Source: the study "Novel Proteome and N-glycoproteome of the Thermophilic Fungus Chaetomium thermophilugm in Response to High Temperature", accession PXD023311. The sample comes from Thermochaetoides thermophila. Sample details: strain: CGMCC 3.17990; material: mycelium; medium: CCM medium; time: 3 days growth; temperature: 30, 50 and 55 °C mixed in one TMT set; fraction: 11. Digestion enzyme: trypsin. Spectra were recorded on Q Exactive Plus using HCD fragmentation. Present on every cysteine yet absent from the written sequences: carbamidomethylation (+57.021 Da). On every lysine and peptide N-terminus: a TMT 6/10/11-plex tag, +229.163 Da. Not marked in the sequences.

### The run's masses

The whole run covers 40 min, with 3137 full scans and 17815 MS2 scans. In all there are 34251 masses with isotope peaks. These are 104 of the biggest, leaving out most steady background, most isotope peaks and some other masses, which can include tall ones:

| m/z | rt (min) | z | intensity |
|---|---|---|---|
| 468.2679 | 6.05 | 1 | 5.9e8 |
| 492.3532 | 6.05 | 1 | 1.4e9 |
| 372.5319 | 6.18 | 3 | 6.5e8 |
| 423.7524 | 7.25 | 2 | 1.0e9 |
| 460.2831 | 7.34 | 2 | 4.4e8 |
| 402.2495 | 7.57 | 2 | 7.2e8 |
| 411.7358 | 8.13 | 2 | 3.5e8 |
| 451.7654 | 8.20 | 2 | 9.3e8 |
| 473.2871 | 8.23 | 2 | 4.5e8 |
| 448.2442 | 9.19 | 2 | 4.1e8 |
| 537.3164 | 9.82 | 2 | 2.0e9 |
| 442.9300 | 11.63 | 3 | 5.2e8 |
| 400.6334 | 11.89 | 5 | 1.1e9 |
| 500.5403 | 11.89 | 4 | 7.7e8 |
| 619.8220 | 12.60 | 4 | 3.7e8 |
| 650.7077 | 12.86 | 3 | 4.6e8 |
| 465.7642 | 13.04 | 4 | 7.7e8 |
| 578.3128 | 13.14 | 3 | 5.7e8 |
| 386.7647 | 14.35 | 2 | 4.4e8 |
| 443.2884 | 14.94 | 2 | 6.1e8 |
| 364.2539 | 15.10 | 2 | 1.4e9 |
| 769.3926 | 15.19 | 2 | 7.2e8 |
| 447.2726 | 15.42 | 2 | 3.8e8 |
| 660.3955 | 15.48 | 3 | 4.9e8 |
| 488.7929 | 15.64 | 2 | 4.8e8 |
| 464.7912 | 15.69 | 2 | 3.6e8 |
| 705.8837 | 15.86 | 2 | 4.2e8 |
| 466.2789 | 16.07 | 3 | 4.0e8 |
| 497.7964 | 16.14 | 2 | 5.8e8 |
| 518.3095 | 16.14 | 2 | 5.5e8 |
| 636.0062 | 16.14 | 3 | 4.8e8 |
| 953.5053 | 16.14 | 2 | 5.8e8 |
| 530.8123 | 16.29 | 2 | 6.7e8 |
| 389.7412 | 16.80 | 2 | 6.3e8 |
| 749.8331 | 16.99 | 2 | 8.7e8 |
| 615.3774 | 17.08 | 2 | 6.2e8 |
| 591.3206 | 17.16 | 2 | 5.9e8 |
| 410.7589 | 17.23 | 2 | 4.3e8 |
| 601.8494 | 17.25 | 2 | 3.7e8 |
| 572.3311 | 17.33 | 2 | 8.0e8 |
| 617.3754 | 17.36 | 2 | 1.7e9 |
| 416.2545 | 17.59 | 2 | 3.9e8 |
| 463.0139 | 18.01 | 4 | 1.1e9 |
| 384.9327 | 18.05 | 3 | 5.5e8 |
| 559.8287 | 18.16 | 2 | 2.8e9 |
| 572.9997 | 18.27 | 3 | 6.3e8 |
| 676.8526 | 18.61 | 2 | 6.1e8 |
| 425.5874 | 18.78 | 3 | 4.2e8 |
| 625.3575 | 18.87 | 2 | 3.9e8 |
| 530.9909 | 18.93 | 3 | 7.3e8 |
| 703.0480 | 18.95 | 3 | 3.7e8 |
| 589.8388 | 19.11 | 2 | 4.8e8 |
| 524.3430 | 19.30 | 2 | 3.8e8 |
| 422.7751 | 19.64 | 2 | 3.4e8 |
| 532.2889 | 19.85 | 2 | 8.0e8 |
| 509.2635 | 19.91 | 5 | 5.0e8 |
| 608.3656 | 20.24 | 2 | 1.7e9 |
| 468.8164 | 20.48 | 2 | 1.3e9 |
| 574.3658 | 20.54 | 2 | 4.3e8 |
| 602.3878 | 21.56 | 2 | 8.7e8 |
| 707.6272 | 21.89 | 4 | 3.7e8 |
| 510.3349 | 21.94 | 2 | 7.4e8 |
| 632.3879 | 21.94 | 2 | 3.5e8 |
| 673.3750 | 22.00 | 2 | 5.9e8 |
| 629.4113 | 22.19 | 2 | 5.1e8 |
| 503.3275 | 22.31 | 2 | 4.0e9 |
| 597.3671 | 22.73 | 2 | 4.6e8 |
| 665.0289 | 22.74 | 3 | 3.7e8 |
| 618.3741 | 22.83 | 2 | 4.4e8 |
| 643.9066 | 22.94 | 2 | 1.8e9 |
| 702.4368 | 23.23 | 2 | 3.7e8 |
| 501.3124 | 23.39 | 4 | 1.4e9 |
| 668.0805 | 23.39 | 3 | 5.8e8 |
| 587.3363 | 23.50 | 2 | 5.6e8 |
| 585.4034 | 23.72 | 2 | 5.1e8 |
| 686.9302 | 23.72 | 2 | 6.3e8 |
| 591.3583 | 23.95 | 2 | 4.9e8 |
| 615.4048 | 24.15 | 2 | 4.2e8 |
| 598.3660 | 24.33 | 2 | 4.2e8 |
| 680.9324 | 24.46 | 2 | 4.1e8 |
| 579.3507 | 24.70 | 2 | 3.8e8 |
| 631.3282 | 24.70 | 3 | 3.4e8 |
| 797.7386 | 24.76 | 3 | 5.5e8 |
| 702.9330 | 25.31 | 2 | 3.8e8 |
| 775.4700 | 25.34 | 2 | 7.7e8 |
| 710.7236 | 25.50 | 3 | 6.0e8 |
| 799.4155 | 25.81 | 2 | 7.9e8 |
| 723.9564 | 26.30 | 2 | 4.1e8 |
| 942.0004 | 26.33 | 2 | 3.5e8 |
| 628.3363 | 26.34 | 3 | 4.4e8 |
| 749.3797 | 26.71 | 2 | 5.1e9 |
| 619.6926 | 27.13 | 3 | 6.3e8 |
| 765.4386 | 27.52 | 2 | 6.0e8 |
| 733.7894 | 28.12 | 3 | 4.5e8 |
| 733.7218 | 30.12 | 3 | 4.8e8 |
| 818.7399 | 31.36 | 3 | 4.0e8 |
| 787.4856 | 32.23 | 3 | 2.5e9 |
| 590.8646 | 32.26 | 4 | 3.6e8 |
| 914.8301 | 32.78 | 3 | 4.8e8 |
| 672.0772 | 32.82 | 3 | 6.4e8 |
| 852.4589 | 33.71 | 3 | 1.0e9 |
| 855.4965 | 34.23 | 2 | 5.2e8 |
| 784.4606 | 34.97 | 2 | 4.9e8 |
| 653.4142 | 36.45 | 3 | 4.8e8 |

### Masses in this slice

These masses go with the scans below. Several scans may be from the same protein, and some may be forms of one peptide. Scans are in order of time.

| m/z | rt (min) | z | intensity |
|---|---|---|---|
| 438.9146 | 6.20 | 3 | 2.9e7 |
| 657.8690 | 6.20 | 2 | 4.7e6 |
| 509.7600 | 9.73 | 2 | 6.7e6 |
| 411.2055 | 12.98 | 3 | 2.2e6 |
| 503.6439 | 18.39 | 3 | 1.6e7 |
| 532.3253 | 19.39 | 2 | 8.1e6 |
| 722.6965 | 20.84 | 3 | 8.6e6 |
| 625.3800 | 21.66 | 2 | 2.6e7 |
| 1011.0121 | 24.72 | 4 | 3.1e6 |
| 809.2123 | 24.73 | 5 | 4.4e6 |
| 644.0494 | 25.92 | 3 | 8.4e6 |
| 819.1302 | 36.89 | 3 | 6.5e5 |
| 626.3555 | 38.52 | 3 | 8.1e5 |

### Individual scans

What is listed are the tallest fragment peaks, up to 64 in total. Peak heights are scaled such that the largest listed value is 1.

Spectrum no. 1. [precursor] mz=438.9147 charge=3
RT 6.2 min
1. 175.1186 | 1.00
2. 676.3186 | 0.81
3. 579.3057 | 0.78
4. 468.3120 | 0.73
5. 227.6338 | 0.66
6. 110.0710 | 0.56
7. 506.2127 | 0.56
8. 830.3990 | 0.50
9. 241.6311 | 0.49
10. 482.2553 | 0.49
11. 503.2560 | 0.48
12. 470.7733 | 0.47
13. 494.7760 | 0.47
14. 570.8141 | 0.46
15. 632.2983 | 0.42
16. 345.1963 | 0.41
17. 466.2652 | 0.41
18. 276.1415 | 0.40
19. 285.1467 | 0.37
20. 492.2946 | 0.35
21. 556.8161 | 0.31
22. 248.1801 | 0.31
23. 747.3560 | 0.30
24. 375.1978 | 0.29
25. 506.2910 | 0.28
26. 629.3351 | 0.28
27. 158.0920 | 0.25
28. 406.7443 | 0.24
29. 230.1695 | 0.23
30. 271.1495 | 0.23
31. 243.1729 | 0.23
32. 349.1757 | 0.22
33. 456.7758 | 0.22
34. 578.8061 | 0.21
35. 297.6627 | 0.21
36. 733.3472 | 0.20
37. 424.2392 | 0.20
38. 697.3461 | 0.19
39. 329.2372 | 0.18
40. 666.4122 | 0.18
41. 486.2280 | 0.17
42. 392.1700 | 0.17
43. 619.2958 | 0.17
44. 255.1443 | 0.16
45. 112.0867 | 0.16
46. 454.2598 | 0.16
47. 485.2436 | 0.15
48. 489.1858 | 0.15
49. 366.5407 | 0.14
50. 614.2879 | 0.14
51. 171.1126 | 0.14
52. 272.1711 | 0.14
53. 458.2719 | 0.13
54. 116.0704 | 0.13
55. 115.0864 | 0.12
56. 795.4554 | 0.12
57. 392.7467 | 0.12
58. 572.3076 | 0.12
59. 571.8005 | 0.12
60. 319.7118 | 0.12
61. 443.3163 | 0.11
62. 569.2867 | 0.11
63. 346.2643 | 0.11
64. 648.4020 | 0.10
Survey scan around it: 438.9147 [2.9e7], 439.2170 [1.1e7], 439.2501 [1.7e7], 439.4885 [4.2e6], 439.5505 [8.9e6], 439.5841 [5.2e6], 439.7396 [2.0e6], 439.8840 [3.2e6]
Putative peptide: VRPTEQAER [0.99]
Annotation:
112.0867: Imm-R-NH3
158.0920: y1-NH3
175.1186: y1
230.1695: whole tag
243.1729: b2 2+
329.2372: b1
375.1978: y3
406.7443: b5 2+
468.3120: b2-NH3
470.7733: b6 2+
485.2436: y4-H2O
486.2280: y4-NH3
503.2560: y4
506.2910: b7 2+
570.8141: b8 2+
614.2879: y5-H2O
632.2983: y5
666.4122: b4-NH3
733.3472: y6
795.4554: b5-NH3
830.3990: y7
Further peaks fit a co-eluting peptide: DHSAGLNCGR, 3+, precursor 439.22. Ions: y3 392.1700, b2 482.2553, y4 506.2127, b3 569.2867, y5 619.2958, y6 676.3186, b5 697.3461, y7 747.3560

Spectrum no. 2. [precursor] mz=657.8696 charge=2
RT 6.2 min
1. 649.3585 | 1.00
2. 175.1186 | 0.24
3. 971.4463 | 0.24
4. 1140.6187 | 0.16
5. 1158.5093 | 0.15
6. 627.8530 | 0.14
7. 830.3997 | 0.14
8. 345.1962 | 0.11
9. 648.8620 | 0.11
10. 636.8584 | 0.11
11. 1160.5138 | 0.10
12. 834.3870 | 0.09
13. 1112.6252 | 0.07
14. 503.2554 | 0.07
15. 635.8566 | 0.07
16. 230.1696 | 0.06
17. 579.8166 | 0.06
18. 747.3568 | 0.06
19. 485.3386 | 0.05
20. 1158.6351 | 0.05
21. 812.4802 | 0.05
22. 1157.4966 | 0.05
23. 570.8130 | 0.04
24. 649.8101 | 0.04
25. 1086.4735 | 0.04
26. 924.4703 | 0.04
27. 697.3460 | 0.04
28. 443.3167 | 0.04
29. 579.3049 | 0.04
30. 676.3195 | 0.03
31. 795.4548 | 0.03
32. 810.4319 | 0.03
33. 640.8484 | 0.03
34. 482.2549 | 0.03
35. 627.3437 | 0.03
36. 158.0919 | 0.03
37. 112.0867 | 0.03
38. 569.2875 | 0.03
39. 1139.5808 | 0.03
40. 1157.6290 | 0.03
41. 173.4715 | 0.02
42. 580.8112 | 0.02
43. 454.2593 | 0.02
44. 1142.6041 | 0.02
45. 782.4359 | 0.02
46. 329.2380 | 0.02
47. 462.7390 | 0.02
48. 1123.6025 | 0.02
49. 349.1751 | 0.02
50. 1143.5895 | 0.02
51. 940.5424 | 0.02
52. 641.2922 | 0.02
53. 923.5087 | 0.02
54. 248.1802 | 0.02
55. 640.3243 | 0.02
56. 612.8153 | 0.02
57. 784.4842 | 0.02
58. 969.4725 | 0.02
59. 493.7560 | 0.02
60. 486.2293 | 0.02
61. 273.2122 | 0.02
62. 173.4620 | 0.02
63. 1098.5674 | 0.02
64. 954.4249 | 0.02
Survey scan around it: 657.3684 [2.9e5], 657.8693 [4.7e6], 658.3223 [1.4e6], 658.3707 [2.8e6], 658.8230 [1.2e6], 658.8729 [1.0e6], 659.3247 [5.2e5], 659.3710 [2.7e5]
Same neutral mass as scan 1, in a different charge state and at about the same time. The peaks in common include that scan's b1, b8 2+, y1, y4 and y7.
Putative peptide: VRPTEQAER [0.99]
Annotation:
112.0867: Imm-R-NH3
158.0919: y1-NH3
175.1186: y1
230.1696: whole tag
329.2380: b1
485.3386: b2
486.2293: y4-NH3
493.7560: y8 2+
503.2554: y4
570.8130: b8 2+
648.8620: prec-H2O 2+
649.3585: prec-NH3 2+
784.4842: a5
795.4548: b5-NH3
812.4802: b5
830.3997: y7
923.5087: b6-NH3
940.5424: b6
969.4725: y8-NH3
1112.6252: a8
1123.6025: b8-NH3
1140.6187: b8
Further peaks fit a co-eluting peptide: DHSAGLNCGR, 2+, precursor 658.32. Ions: b2 482.2549, b3 569.2875, b4 640.3243, y6 676.3195, b5 697.3460, y7 747.3568, b6 810.4319, y8 834.3870, b7 924.4703, y9 971.4463

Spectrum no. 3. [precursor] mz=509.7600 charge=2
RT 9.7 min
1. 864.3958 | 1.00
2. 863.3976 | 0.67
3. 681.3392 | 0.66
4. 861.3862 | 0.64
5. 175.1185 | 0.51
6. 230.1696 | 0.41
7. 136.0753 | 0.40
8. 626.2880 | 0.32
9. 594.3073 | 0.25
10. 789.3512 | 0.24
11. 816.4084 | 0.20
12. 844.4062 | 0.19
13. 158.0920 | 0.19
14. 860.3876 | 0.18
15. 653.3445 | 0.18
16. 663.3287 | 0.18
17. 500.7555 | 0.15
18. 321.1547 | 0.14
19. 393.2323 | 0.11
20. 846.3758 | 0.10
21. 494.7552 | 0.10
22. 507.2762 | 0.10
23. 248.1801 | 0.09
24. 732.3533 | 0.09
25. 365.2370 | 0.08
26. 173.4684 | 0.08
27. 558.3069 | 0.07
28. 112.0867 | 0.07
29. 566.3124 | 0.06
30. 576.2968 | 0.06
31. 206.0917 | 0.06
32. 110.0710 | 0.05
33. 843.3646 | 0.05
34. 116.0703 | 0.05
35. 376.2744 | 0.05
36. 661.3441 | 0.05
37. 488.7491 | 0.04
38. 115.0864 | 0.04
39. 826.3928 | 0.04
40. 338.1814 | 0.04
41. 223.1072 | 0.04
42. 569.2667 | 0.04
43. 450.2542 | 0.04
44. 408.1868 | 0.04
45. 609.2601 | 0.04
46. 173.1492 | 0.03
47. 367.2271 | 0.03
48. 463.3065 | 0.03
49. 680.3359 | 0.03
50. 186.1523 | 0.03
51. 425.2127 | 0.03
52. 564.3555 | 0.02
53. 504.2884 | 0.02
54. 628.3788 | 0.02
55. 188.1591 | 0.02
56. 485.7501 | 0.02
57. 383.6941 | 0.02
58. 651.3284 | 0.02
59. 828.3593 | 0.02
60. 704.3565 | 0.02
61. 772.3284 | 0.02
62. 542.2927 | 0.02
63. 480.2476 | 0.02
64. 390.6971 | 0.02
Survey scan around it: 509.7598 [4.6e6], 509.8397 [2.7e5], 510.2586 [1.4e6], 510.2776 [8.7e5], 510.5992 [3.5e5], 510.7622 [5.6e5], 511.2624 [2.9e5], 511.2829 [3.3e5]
Putative peptide: YGGSSYR [0.99]
Annotation:
112.0867: Imm-R-NH3
136.0753: Imm-Y
158.0920: y1-NH3
175.1185: y1
230.1696: whole tag
321.1547: y2-NH3
338.1814: y2
365.2370: a1
393.2323: b1
408.1868: y3-NH3
425.2127: y3
450.2542: b2
500.7555: prec-H2O 2+
507.2762: b3
566.3124: a4
569.2667: y5
576.2968: b4-H2O
594.3073: b4
609.2601: y6-NH3
626.2880: y6
653.3445: a5
663.3287: b5-H2O
681.3392: b5
816.4084: a6
826.3928: b6-H2O
844.4062: b6

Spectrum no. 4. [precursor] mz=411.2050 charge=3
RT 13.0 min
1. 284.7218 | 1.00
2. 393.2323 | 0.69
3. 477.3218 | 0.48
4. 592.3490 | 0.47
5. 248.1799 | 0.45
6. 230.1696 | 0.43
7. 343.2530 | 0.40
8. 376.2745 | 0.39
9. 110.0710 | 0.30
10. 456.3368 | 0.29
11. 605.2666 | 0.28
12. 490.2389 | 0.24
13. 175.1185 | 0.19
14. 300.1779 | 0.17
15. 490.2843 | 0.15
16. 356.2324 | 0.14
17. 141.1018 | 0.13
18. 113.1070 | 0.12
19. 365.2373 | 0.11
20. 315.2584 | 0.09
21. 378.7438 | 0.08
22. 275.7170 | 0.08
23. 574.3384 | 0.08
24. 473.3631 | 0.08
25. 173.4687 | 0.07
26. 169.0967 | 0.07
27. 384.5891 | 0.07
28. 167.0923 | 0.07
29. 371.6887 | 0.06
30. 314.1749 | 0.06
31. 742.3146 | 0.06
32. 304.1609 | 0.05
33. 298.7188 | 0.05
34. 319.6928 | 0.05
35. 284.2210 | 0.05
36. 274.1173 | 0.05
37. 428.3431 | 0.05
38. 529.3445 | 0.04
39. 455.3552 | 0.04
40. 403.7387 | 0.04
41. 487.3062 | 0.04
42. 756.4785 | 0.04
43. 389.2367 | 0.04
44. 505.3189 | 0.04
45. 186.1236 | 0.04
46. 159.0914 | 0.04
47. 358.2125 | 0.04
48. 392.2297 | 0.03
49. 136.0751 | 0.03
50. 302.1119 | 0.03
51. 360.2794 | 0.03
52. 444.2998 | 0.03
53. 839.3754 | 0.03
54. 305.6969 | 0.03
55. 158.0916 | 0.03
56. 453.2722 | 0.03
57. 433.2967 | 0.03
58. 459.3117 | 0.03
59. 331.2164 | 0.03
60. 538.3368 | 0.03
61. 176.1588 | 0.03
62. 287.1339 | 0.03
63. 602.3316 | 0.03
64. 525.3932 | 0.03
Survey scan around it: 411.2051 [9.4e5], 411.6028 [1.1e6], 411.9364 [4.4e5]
Putative peptide: YPHDWER [0.99]
Annotation:
110.0710: Imm-H
136.0751: Imm-Y
158.0916: y1-NH3
159.0914: Imm-W
175.1185: y1
230.1696: whole tag
287.1339: y2-NH3
304.1609: y2
314.1749: b3 2+
365.2373: a1
371.6887: b4 2+
393.2323: b1
490.2389: y3
490.2843: b2
605.2666: y4
839.3754: y6

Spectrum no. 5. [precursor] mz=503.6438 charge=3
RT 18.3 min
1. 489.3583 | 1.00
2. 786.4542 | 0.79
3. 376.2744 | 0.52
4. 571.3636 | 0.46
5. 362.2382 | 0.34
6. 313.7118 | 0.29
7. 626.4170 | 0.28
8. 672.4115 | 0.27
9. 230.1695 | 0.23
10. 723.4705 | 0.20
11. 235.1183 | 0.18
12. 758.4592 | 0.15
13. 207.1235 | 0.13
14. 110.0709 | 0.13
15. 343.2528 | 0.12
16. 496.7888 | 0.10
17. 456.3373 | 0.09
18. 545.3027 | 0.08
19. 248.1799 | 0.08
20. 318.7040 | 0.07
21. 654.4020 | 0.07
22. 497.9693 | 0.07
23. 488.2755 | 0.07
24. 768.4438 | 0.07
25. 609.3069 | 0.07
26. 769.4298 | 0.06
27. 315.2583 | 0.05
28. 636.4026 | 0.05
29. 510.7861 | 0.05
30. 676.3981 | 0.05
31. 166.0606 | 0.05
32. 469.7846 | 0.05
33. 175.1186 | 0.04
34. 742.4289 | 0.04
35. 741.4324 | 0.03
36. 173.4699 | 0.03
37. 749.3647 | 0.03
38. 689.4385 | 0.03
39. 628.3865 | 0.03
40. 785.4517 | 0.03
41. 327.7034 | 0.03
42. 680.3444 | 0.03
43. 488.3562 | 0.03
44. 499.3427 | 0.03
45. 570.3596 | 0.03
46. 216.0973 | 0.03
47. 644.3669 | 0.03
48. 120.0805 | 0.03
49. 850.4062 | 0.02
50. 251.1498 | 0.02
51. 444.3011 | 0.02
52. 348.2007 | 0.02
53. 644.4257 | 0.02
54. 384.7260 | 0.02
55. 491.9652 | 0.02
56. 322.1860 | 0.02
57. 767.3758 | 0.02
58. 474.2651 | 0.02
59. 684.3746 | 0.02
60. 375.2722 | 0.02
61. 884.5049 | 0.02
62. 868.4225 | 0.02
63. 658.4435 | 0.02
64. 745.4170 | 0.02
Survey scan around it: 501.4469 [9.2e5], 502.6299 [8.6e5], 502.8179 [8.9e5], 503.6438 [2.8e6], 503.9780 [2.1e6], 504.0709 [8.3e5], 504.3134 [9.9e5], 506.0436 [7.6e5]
Putative peptide: ILDTNPHLK [0.99]
Annotation:
110.0709: Imm-H
207.1235: int(PH-CO)
216.0973: int(TN)
230.1695: whole tag
235.1183: int(PH)
251.1498: int(HL)
313.7118: y3 2+
315.2583: a1
343.2528: b1
348.2007: int(PHL)
362.2382: y4 2+
376.2744: y1
456.3373: b2
469.7846: y6 2+
489.3583: y2
497.9693: prec-NH3 3+
510.7861: b7 2+
571.3636: b3
626.4170: y3
654.4020: b4-H2O
672.4115: b4
723.4705: y4
758.4592: a5
768.4438: b5-H2O
769.4298: b5-NH3
786.4542: b5

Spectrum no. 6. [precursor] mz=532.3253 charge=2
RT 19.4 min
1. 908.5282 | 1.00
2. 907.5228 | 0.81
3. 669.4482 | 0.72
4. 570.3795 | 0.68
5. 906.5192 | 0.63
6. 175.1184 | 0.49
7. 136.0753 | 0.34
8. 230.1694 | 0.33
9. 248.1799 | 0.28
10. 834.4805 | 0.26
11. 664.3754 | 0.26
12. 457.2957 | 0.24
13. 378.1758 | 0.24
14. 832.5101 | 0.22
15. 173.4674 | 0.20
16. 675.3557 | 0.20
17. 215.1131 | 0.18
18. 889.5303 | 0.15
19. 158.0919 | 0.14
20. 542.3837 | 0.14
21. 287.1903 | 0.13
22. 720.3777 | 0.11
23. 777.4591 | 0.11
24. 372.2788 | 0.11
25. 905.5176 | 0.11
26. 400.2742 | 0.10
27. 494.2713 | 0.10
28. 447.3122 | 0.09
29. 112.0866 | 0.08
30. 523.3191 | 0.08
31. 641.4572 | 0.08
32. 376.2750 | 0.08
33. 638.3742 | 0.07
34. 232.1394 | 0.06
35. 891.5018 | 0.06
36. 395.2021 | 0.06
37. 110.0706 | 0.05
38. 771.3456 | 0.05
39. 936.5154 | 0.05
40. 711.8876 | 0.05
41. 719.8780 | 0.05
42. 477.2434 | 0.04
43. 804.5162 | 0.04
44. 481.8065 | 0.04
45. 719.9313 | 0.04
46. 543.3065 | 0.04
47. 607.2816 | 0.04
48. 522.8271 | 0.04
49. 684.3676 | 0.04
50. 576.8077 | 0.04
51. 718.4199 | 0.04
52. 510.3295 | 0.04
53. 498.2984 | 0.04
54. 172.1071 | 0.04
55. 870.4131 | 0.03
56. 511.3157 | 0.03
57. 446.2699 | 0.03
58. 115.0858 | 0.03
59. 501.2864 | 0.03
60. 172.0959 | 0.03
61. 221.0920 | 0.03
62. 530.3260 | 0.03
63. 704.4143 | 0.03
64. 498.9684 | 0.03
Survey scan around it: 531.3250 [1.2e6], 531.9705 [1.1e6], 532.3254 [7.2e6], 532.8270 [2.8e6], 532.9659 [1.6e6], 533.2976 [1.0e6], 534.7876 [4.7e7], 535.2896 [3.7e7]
Putative peptide: GIGIVYGR [0.99]
Annotation:
112.0866: Imm-R-NH3
136.0753: Imm-Y
158.0919: y1-NH3
175.1184: y1
215.1131: y2-NH3
221.0920: int(YG)
230.1694: whole tag
232.1394: y2
287.1903: b1
372.2788: a2
378.1758: y3-NH3
395.2021: y3
400.2742: b2
457.2957: b3
477.2434: y4-NH3
494.2713: y4
523.3191: prec-H2O 2+
542.3837: a4
570.3795: b4
641.4572: a5
664.3754: y6
669.4482: b5
777.4591: y7
804.5162: a6
832.5101: b6
889.5303: b7

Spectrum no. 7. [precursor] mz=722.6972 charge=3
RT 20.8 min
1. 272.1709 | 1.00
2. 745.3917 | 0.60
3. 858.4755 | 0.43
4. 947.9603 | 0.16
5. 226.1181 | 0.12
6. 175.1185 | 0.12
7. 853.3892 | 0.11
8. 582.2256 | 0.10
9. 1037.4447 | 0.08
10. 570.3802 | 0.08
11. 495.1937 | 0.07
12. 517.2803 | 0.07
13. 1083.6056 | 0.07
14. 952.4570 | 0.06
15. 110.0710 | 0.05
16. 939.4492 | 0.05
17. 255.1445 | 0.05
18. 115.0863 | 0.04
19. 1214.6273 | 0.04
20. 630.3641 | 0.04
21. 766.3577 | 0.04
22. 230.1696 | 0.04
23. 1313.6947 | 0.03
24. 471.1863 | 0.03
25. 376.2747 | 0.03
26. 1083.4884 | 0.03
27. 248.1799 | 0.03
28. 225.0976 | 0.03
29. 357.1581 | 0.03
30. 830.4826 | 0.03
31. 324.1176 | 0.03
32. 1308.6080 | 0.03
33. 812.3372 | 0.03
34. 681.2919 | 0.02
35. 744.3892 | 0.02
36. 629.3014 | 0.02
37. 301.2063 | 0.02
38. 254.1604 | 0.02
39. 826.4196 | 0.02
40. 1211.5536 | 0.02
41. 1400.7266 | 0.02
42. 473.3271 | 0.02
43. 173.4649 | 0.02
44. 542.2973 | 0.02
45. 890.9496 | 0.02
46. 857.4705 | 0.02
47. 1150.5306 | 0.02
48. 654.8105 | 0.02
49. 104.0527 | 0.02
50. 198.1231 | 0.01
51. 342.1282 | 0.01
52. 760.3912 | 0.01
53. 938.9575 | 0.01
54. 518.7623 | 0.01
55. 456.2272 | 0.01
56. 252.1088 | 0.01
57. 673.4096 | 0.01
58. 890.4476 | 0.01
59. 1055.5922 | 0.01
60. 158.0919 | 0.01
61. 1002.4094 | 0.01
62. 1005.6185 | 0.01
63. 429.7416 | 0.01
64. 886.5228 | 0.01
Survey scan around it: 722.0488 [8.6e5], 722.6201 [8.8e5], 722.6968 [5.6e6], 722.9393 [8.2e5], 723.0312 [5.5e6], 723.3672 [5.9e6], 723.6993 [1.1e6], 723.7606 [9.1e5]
Putative peptide: ASELDLPQMVSHNQDPR [0.99]
Annotation:
104.0527: Imm-M
110.0710: Imm-H
158.0919: y1-NH3
175.1185: y1
198.1231: int(PQ-CO)
225.0976: int(SH)
226.1181: int(PQ)
230.1696: whole tag
252.1088: int(HN)
254.1604: y2-H2O
255.1445: y2-NH3
272.1709: y2
301.2063: b1
357.1581: int(PQM)
456.2272: int(PQMV)
495.1937: int(HNQD)
517.2803: b3
629.3014: y5
630.3641: b4
654.8105: y11 2+
745.3917: b5
760.3912: b12-H2O 2+
766.3577: y6
826.4196: b13 2+
830.4826: a6
853.3892: y7
858.4755: b6
890.4476: b14 2+
890.9496: b14 2+ 13C
938.9575: b15-H2O 2+
939.4492: b15-NH3 2+
947.9603: b15 2+
952.4570: y8
1083.4884: y9
1211.5536: y10
1214.6273: b9
1308.6080: y11
1313.6947: b10
1400.7266: b11

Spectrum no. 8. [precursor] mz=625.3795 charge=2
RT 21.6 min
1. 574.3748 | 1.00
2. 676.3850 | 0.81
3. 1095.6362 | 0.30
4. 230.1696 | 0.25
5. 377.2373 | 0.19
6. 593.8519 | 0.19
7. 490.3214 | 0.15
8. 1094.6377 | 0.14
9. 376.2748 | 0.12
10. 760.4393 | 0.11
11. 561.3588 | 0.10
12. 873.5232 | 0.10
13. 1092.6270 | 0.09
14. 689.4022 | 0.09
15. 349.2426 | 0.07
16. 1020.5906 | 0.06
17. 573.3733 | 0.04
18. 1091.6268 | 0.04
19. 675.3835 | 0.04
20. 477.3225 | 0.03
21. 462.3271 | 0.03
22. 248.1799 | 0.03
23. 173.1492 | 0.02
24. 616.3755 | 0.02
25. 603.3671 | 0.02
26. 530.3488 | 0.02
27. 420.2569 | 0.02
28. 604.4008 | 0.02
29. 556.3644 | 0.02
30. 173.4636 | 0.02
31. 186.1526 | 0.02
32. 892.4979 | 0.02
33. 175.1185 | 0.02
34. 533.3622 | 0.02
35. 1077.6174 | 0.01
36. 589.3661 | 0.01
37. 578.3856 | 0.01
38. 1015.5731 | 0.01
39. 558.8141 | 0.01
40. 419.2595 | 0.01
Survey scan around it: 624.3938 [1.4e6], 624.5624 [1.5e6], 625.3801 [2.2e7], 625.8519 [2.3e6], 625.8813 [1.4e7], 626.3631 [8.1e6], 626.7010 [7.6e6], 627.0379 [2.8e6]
Putative peptide: FLADPTK [0.99]
Annotation:
230.1696: whole tag
349.2426: a1
376.2748: y1
377.2373: b1
462.3271: a2
477.3225: y2
490.3214: b2
533.3622: a3
556.3644: y3-H2O
561.3588: b3
574.3748: y3
616.3755: prec-H2O 2+
676.3850: b4
689.4022: y4
760.4393: y5
873.5232: y6

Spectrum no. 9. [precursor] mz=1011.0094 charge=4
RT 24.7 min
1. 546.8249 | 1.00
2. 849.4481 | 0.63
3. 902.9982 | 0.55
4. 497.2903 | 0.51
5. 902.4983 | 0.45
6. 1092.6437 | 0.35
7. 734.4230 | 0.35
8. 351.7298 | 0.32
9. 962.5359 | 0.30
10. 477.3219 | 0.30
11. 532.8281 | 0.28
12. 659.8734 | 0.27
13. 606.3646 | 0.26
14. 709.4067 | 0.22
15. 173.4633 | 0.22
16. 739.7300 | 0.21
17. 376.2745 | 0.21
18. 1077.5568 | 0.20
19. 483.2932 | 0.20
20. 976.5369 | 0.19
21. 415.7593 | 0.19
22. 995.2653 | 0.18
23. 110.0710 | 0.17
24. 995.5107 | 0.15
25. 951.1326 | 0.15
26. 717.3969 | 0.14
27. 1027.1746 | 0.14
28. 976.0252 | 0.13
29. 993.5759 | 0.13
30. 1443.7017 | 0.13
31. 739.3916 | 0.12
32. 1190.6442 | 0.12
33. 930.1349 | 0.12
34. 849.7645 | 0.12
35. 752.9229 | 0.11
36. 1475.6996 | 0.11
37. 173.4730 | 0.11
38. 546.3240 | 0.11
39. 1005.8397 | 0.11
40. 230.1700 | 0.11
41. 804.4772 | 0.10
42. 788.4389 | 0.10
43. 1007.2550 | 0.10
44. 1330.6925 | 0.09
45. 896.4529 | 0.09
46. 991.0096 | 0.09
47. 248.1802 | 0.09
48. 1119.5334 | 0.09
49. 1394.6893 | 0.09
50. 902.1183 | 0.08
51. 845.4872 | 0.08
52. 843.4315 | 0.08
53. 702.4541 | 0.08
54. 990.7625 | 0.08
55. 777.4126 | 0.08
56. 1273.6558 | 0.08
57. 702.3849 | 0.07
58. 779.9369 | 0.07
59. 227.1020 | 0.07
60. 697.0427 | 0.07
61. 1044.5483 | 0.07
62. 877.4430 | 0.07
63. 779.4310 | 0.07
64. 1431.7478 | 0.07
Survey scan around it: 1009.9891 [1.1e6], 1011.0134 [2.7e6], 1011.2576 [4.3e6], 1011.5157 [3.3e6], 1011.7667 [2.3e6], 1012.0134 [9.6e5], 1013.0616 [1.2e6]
Putative peptide: KDQYVPEVSALDFHQNSETGM[Oxidation]LDIDQETK [0.99]
Annotation:
110.0710: Imm-H
227.1020: int(PE)
230.1700: whole tag
351.7298: b2 2+
376.2745: y1
415.7593: b3 2+
477.3219: y2
497.2903: b4 2+
546.8249: b5 2+
606.3646: y3
659.8734: b7 2+
702.4541: b2
709.4067: b8 2+
717.3969: y4-NH3
734.4230: y4
739.3916: b15 3+
739.7300: b15 3+ 13C
752.9229: b9 2+
777.4126: b16 3+
779.4310: b10-H2O 2+
779.9369: b10-H2O 2+ 13C
788.4389: b10 2+
849.4481: y5
902.1183: b20 3+
902.4983: b12 2+
902.9982: b12 2+ 13C
951.1326: b21 3+
962.5359: y6
976.0252: b13 2+
993.5759: b4
1027.1746: b23 3+
1044.5483: b14 2+
1077.5568: y7
1092.6437: b5
1119.5334: y17 2+
1190.6442: y8
1273.6558: b18 2+
1394.6893: y10
1431.7478: y11-CH4SO

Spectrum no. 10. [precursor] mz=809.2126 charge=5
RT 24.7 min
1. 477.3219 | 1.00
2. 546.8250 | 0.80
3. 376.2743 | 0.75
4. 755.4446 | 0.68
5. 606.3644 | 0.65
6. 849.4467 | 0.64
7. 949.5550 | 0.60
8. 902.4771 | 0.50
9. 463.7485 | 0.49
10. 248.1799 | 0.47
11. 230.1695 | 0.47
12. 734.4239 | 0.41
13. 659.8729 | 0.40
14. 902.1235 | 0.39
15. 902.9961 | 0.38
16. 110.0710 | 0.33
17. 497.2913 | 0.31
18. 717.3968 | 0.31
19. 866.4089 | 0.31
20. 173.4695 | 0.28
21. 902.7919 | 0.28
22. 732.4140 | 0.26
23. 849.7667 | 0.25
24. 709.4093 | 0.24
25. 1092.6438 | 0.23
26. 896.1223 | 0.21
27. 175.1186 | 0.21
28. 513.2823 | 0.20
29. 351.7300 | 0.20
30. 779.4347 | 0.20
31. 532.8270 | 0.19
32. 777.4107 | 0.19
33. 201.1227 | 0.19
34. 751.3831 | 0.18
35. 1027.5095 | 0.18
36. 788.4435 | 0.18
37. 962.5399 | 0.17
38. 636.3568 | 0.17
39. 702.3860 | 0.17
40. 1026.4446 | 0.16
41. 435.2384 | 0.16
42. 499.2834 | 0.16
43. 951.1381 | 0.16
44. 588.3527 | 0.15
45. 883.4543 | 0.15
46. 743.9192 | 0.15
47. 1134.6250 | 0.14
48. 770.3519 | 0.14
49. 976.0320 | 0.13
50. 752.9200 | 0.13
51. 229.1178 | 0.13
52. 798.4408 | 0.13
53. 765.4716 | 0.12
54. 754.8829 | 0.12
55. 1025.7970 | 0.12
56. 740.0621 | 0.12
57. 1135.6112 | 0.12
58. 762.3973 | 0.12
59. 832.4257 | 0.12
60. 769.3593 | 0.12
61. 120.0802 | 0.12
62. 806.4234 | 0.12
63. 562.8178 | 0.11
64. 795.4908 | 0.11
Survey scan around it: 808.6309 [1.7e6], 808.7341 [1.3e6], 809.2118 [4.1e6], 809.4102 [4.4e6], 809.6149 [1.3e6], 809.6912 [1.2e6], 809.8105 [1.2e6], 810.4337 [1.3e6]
Putative peptide: KDQYVPEVSALDFHQNSETGM[Oxidation]LDIDQETK via the M+1 peak [0.95]
Annotation:
110.0710: Imm-H
120.0802: Imm-F
201.1227: int(EV-CO)
229.1178: int(EV)
230.1695: whole tag
351.7300: b2 2+
376.2743: y1
477.3219: y2
497.2913: b4 2+
546.8250: b5 2+
588.3527: y3-H2O
606.3644: y3
659.8729: b7 2+
709.4093: b8 2+
717.3968: y4-NH3
734.4239: y4
743.9192: b9-H2O 2+
752.9200: b9 2+
777.4107: b16 3+
779.4347: b10-H2O 2+
788.4435: b10 2+
806.4234: b17 3+
832.4257: y5-NH3
849.4467: y5
902.1235: b20 3+
951.1381: b21 3+
962.5399: y6
976.0320: b13 2+
1092.6438: b5

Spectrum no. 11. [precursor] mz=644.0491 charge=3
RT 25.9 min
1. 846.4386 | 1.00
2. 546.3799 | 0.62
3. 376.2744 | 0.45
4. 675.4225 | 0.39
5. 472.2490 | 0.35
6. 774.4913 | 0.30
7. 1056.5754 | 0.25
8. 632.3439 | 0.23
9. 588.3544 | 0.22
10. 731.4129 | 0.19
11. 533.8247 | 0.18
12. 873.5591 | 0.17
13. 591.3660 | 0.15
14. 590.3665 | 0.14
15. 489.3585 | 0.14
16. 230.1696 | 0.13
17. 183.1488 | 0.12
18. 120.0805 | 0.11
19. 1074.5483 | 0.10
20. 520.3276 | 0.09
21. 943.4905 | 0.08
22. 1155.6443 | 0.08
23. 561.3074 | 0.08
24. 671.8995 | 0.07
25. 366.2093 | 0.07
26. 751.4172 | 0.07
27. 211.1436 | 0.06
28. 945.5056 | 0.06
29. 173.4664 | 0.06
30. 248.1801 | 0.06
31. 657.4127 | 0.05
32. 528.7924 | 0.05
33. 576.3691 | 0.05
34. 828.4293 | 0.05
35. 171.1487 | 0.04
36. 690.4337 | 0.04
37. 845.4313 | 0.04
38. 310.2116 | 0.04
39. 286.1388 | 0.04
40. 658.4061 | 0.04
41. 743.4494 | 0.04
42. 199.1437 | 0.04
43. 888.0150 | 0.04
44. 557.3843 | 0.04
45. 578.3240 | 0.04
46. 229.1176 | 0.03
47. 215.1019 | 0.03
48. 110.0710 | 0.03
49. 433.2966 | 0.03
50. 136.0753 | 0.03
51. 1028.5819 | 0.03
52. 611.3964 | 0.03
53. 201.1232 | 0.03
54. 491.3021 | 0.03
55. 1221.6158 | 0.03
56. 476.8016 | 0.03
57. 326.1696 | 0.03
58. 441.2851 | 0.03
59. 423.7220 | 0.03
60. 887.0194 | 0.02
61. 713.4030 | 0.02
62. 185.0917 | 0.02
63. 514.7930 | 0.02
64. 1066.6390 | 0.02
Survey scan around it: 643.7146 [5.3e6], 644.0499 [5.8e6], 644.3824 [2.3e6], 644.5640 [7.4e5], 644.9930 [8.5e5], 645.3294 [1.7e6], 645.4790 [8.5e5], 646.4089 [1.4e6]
Putative peptide: KFFANLYPDK [0.99]
Annotation:
120.0805: Imm-F
136.0753: Imm-Y
230.1696: whole tag
376.2744: y1
441.2851: b3 2+
476.8016: b4 2+
491.3021: y2
533.8247: b5 2+
588.3544: y3
590.3665: b6 2+
671.8995: b7 2+
751.4172: y4
1066.6390: b5

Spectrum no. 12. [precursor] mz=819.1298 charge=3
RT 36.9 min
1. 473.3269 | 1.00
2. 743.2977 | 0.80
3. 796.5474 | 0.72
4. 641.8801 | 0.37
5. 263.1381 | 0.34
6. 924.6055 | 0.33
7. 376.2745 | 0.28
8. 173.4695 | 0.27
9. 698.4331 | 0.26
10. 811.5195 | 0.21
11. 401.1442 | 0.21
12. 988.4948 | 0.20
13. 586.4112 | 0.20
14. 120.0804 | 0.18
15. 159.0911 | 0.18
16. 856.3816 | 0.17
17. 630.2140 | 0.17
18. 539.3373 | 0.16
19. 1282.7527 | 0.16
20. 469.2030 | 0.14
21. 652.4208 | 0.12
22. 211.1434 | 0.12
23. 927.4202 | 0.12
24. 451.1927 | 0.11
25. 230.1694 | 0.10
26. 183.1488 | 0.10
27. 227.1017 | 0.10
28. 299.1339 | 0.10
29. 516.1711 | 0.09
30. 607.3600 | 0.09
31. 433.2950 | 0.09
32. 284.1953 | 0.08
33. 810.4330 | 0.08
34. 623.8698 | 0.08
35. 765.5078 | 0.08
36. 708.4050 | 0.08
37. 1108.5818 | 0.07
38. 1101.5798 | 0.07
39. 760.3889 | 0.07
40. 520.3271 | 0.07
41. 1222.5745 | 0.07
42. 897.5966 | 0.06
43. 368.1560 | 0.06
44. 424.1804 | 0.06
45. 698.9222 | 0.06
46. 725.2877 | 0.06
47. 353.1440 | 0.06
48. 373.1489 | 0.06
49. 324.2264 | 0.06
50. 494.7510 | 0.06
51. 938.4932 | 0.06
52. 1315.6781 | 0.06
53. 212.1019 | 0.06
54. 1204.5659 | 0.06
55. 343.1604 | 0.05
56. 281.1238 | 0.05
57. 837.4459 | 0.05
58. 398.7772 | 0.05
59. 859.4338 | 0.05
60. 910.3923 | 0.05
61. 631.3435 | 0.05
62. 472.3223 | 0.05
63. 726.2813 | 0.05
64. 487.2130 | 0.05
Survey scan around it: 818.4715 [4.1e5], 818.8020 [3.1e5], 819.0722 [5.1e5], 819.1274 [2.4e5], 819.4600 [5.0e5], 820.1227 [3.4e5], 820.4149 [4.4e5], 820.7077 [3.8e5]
Putative peptide: AAMQELDLVDLNFLLYK via the M+1 peak [0.90]
Annotation:
120.0804: Imm-F
230.1694: whole tag
376.2745: y1
539.3373: y2
631.3435: b4
652.4208: y3
760.3889: b5
765.5078: y4
988.4948: b7
1101.5798: b8
1315.6781: b10

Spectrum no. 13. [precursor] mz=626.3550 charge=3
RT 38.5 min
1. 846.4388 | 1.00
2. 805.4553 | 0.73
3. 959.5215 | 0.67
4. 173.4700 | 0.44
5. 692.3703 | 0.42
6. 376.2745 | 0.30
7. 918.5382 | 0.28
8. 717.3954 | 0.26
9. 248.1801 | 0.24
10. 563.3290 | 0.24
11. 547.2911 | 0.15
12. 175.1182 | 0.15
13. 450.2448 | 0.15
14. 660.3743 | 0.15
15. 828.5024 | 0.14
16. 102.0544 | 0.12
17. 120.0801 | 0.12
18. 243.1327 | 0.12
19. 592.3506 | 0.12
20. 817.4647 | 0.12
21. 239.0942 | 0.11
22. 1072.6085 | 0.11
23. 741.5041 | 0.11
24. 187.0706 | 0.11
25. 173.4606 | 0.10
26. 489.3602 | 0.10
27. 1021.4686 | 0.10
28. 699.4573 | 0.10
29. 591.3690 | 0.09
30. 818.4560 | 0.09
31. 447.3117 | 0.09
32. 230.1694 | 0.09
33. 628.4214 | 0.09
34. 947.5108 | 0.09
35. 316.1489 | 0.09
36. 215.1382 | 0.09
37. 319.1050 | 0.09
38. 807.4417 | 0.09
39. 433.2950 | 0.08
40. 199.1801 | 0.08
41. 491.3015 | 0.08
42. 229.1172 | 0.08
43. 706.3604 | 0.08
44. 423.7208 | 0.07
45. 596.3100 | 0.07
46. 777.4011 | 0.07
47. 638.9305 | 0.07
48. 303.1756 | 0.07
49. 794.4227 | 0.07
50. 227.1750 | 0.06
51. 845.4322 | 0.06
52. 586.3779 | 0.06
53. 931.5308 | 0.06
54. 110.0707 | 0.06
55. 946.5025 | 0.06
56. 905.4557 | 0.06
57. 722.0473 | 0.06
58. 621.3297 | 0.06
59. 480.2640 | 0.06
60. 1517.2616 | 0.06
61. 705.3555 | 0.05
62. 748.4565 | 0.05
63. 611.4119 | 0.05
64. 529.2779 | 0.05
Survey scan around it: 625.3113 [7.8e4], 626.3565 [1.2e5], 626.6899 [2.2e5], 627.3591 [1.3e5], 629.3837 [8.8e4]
Putative peptide: ESTIGEIILEIFQR [0.99]
Annotation:
102.0544: Imm-E
120.0801: Imm-F
175.1182: y1
187.0706: int(GE)
199.1801: int(II-CO)
215.1382: int(TI)
227.1750: int(II)
230.1694: whole tag
243.1327: int(EI)
303.1756: y2
450.2448: y3
529.2779: b3-H2O
547.2911: b3
563.3290: y4
660.3743: b4
692.3703: y5
717.3954: b5
805.4553: y6
846.4388: b6
918.5382: y7
931.5308: a7
959.5215: b7
1072.6085: b8

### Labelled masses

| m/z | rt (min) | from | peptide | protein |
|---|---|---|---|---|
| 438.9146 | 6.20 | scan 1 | VRPTEQAER | D-arabinitol dehydrogenase-like protein (G0S1E7) |
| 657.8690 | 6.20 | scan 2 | VRPTEQAER | D-arabinitol dehydrogenase-like protein (G0S1E7) |
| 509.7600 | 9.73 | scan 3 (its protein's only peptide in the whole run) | YGGSSYR | U1 small nuclear ribonucleoprotein 70 kDa-like protein (G0S615) (rests on one peptide) |
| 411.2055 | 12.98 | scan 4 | YPHDWER | Glycogen debranching enzyme (G0SC60) |
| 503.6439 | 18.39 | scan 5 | ILDTNPHLK | D-arabinitol dehydrogenase-like protein (G0S1E7) |
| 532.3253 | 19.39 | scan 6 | GIGIVYGR | Glycogen [starch] synthase (G0S7Q3) |
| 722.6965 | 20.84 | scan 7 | ASELDLPQMVSHNQDPR | 3,4-dihydroxy-2-butanone 4-phosphate synthase (G0S8Y7) |
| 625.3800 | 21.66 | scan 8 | FLADPTK | 3,4-dihydroxy-2-butanone 4-phosphate synthase (G0S8Y7) |
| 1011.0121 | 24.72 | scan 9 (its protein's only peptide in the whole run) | KDQYVPEVSALDFHQNSETGM[Oxidation]LDIDQETK | 40S ribosomal protein S17-like protein (G0S871) (rests on one peptide) |
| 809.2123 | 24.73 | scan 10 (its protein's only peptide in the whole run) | KDQYVPEVSALDFHQNSETGM[Oxidation]LDIDQETK via the M+1 peak | 40S ribosomal protein S17-like protein (G0S871) (rests on one peptide) |
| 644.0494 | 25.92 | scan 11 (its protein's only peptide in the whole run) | KFFANLYPDK | Queuine tRNA-ribosyltransferase catalytic subunit 1 (G0S897) (rests on one peptide) |
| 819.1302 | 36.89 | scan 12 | AAMQELDLVDLNFLLYK via the M+1 peak | Glycogen debranching enzyme (G0SC60) |
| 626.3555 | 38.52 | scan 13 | ESTIGEIILEIFQR | Glycogen debranching enzyme (G0SC60) |

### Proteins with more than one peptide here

- Scans 1, 2 and 5: 2 peptides of D-arabinitol dehydrogenase-like protein (CTHT_0013330, G0S1E7, Chaetomium thermophilum). These scans cover residues 75-83 and 330-338 of its 385 residues.
- Scans 4, 12 and 13: 3 peptides of Glycogen debranching enzyme (CTHT_0056040, G0SC60, Chaetomium thermophilum). These scans cover residues 159-165, 909-925 and 1206-1219 of its 1567 residues.
- Scans 7 and 8: 2 peptides of 3,4-dihydroxy-2-butanone 4-phosphate synthase (CTHT_0043900, G0S8Y7, Chaetomium thermophilum). These scans cover residues 75-91 and 121-127 of its 208 residues.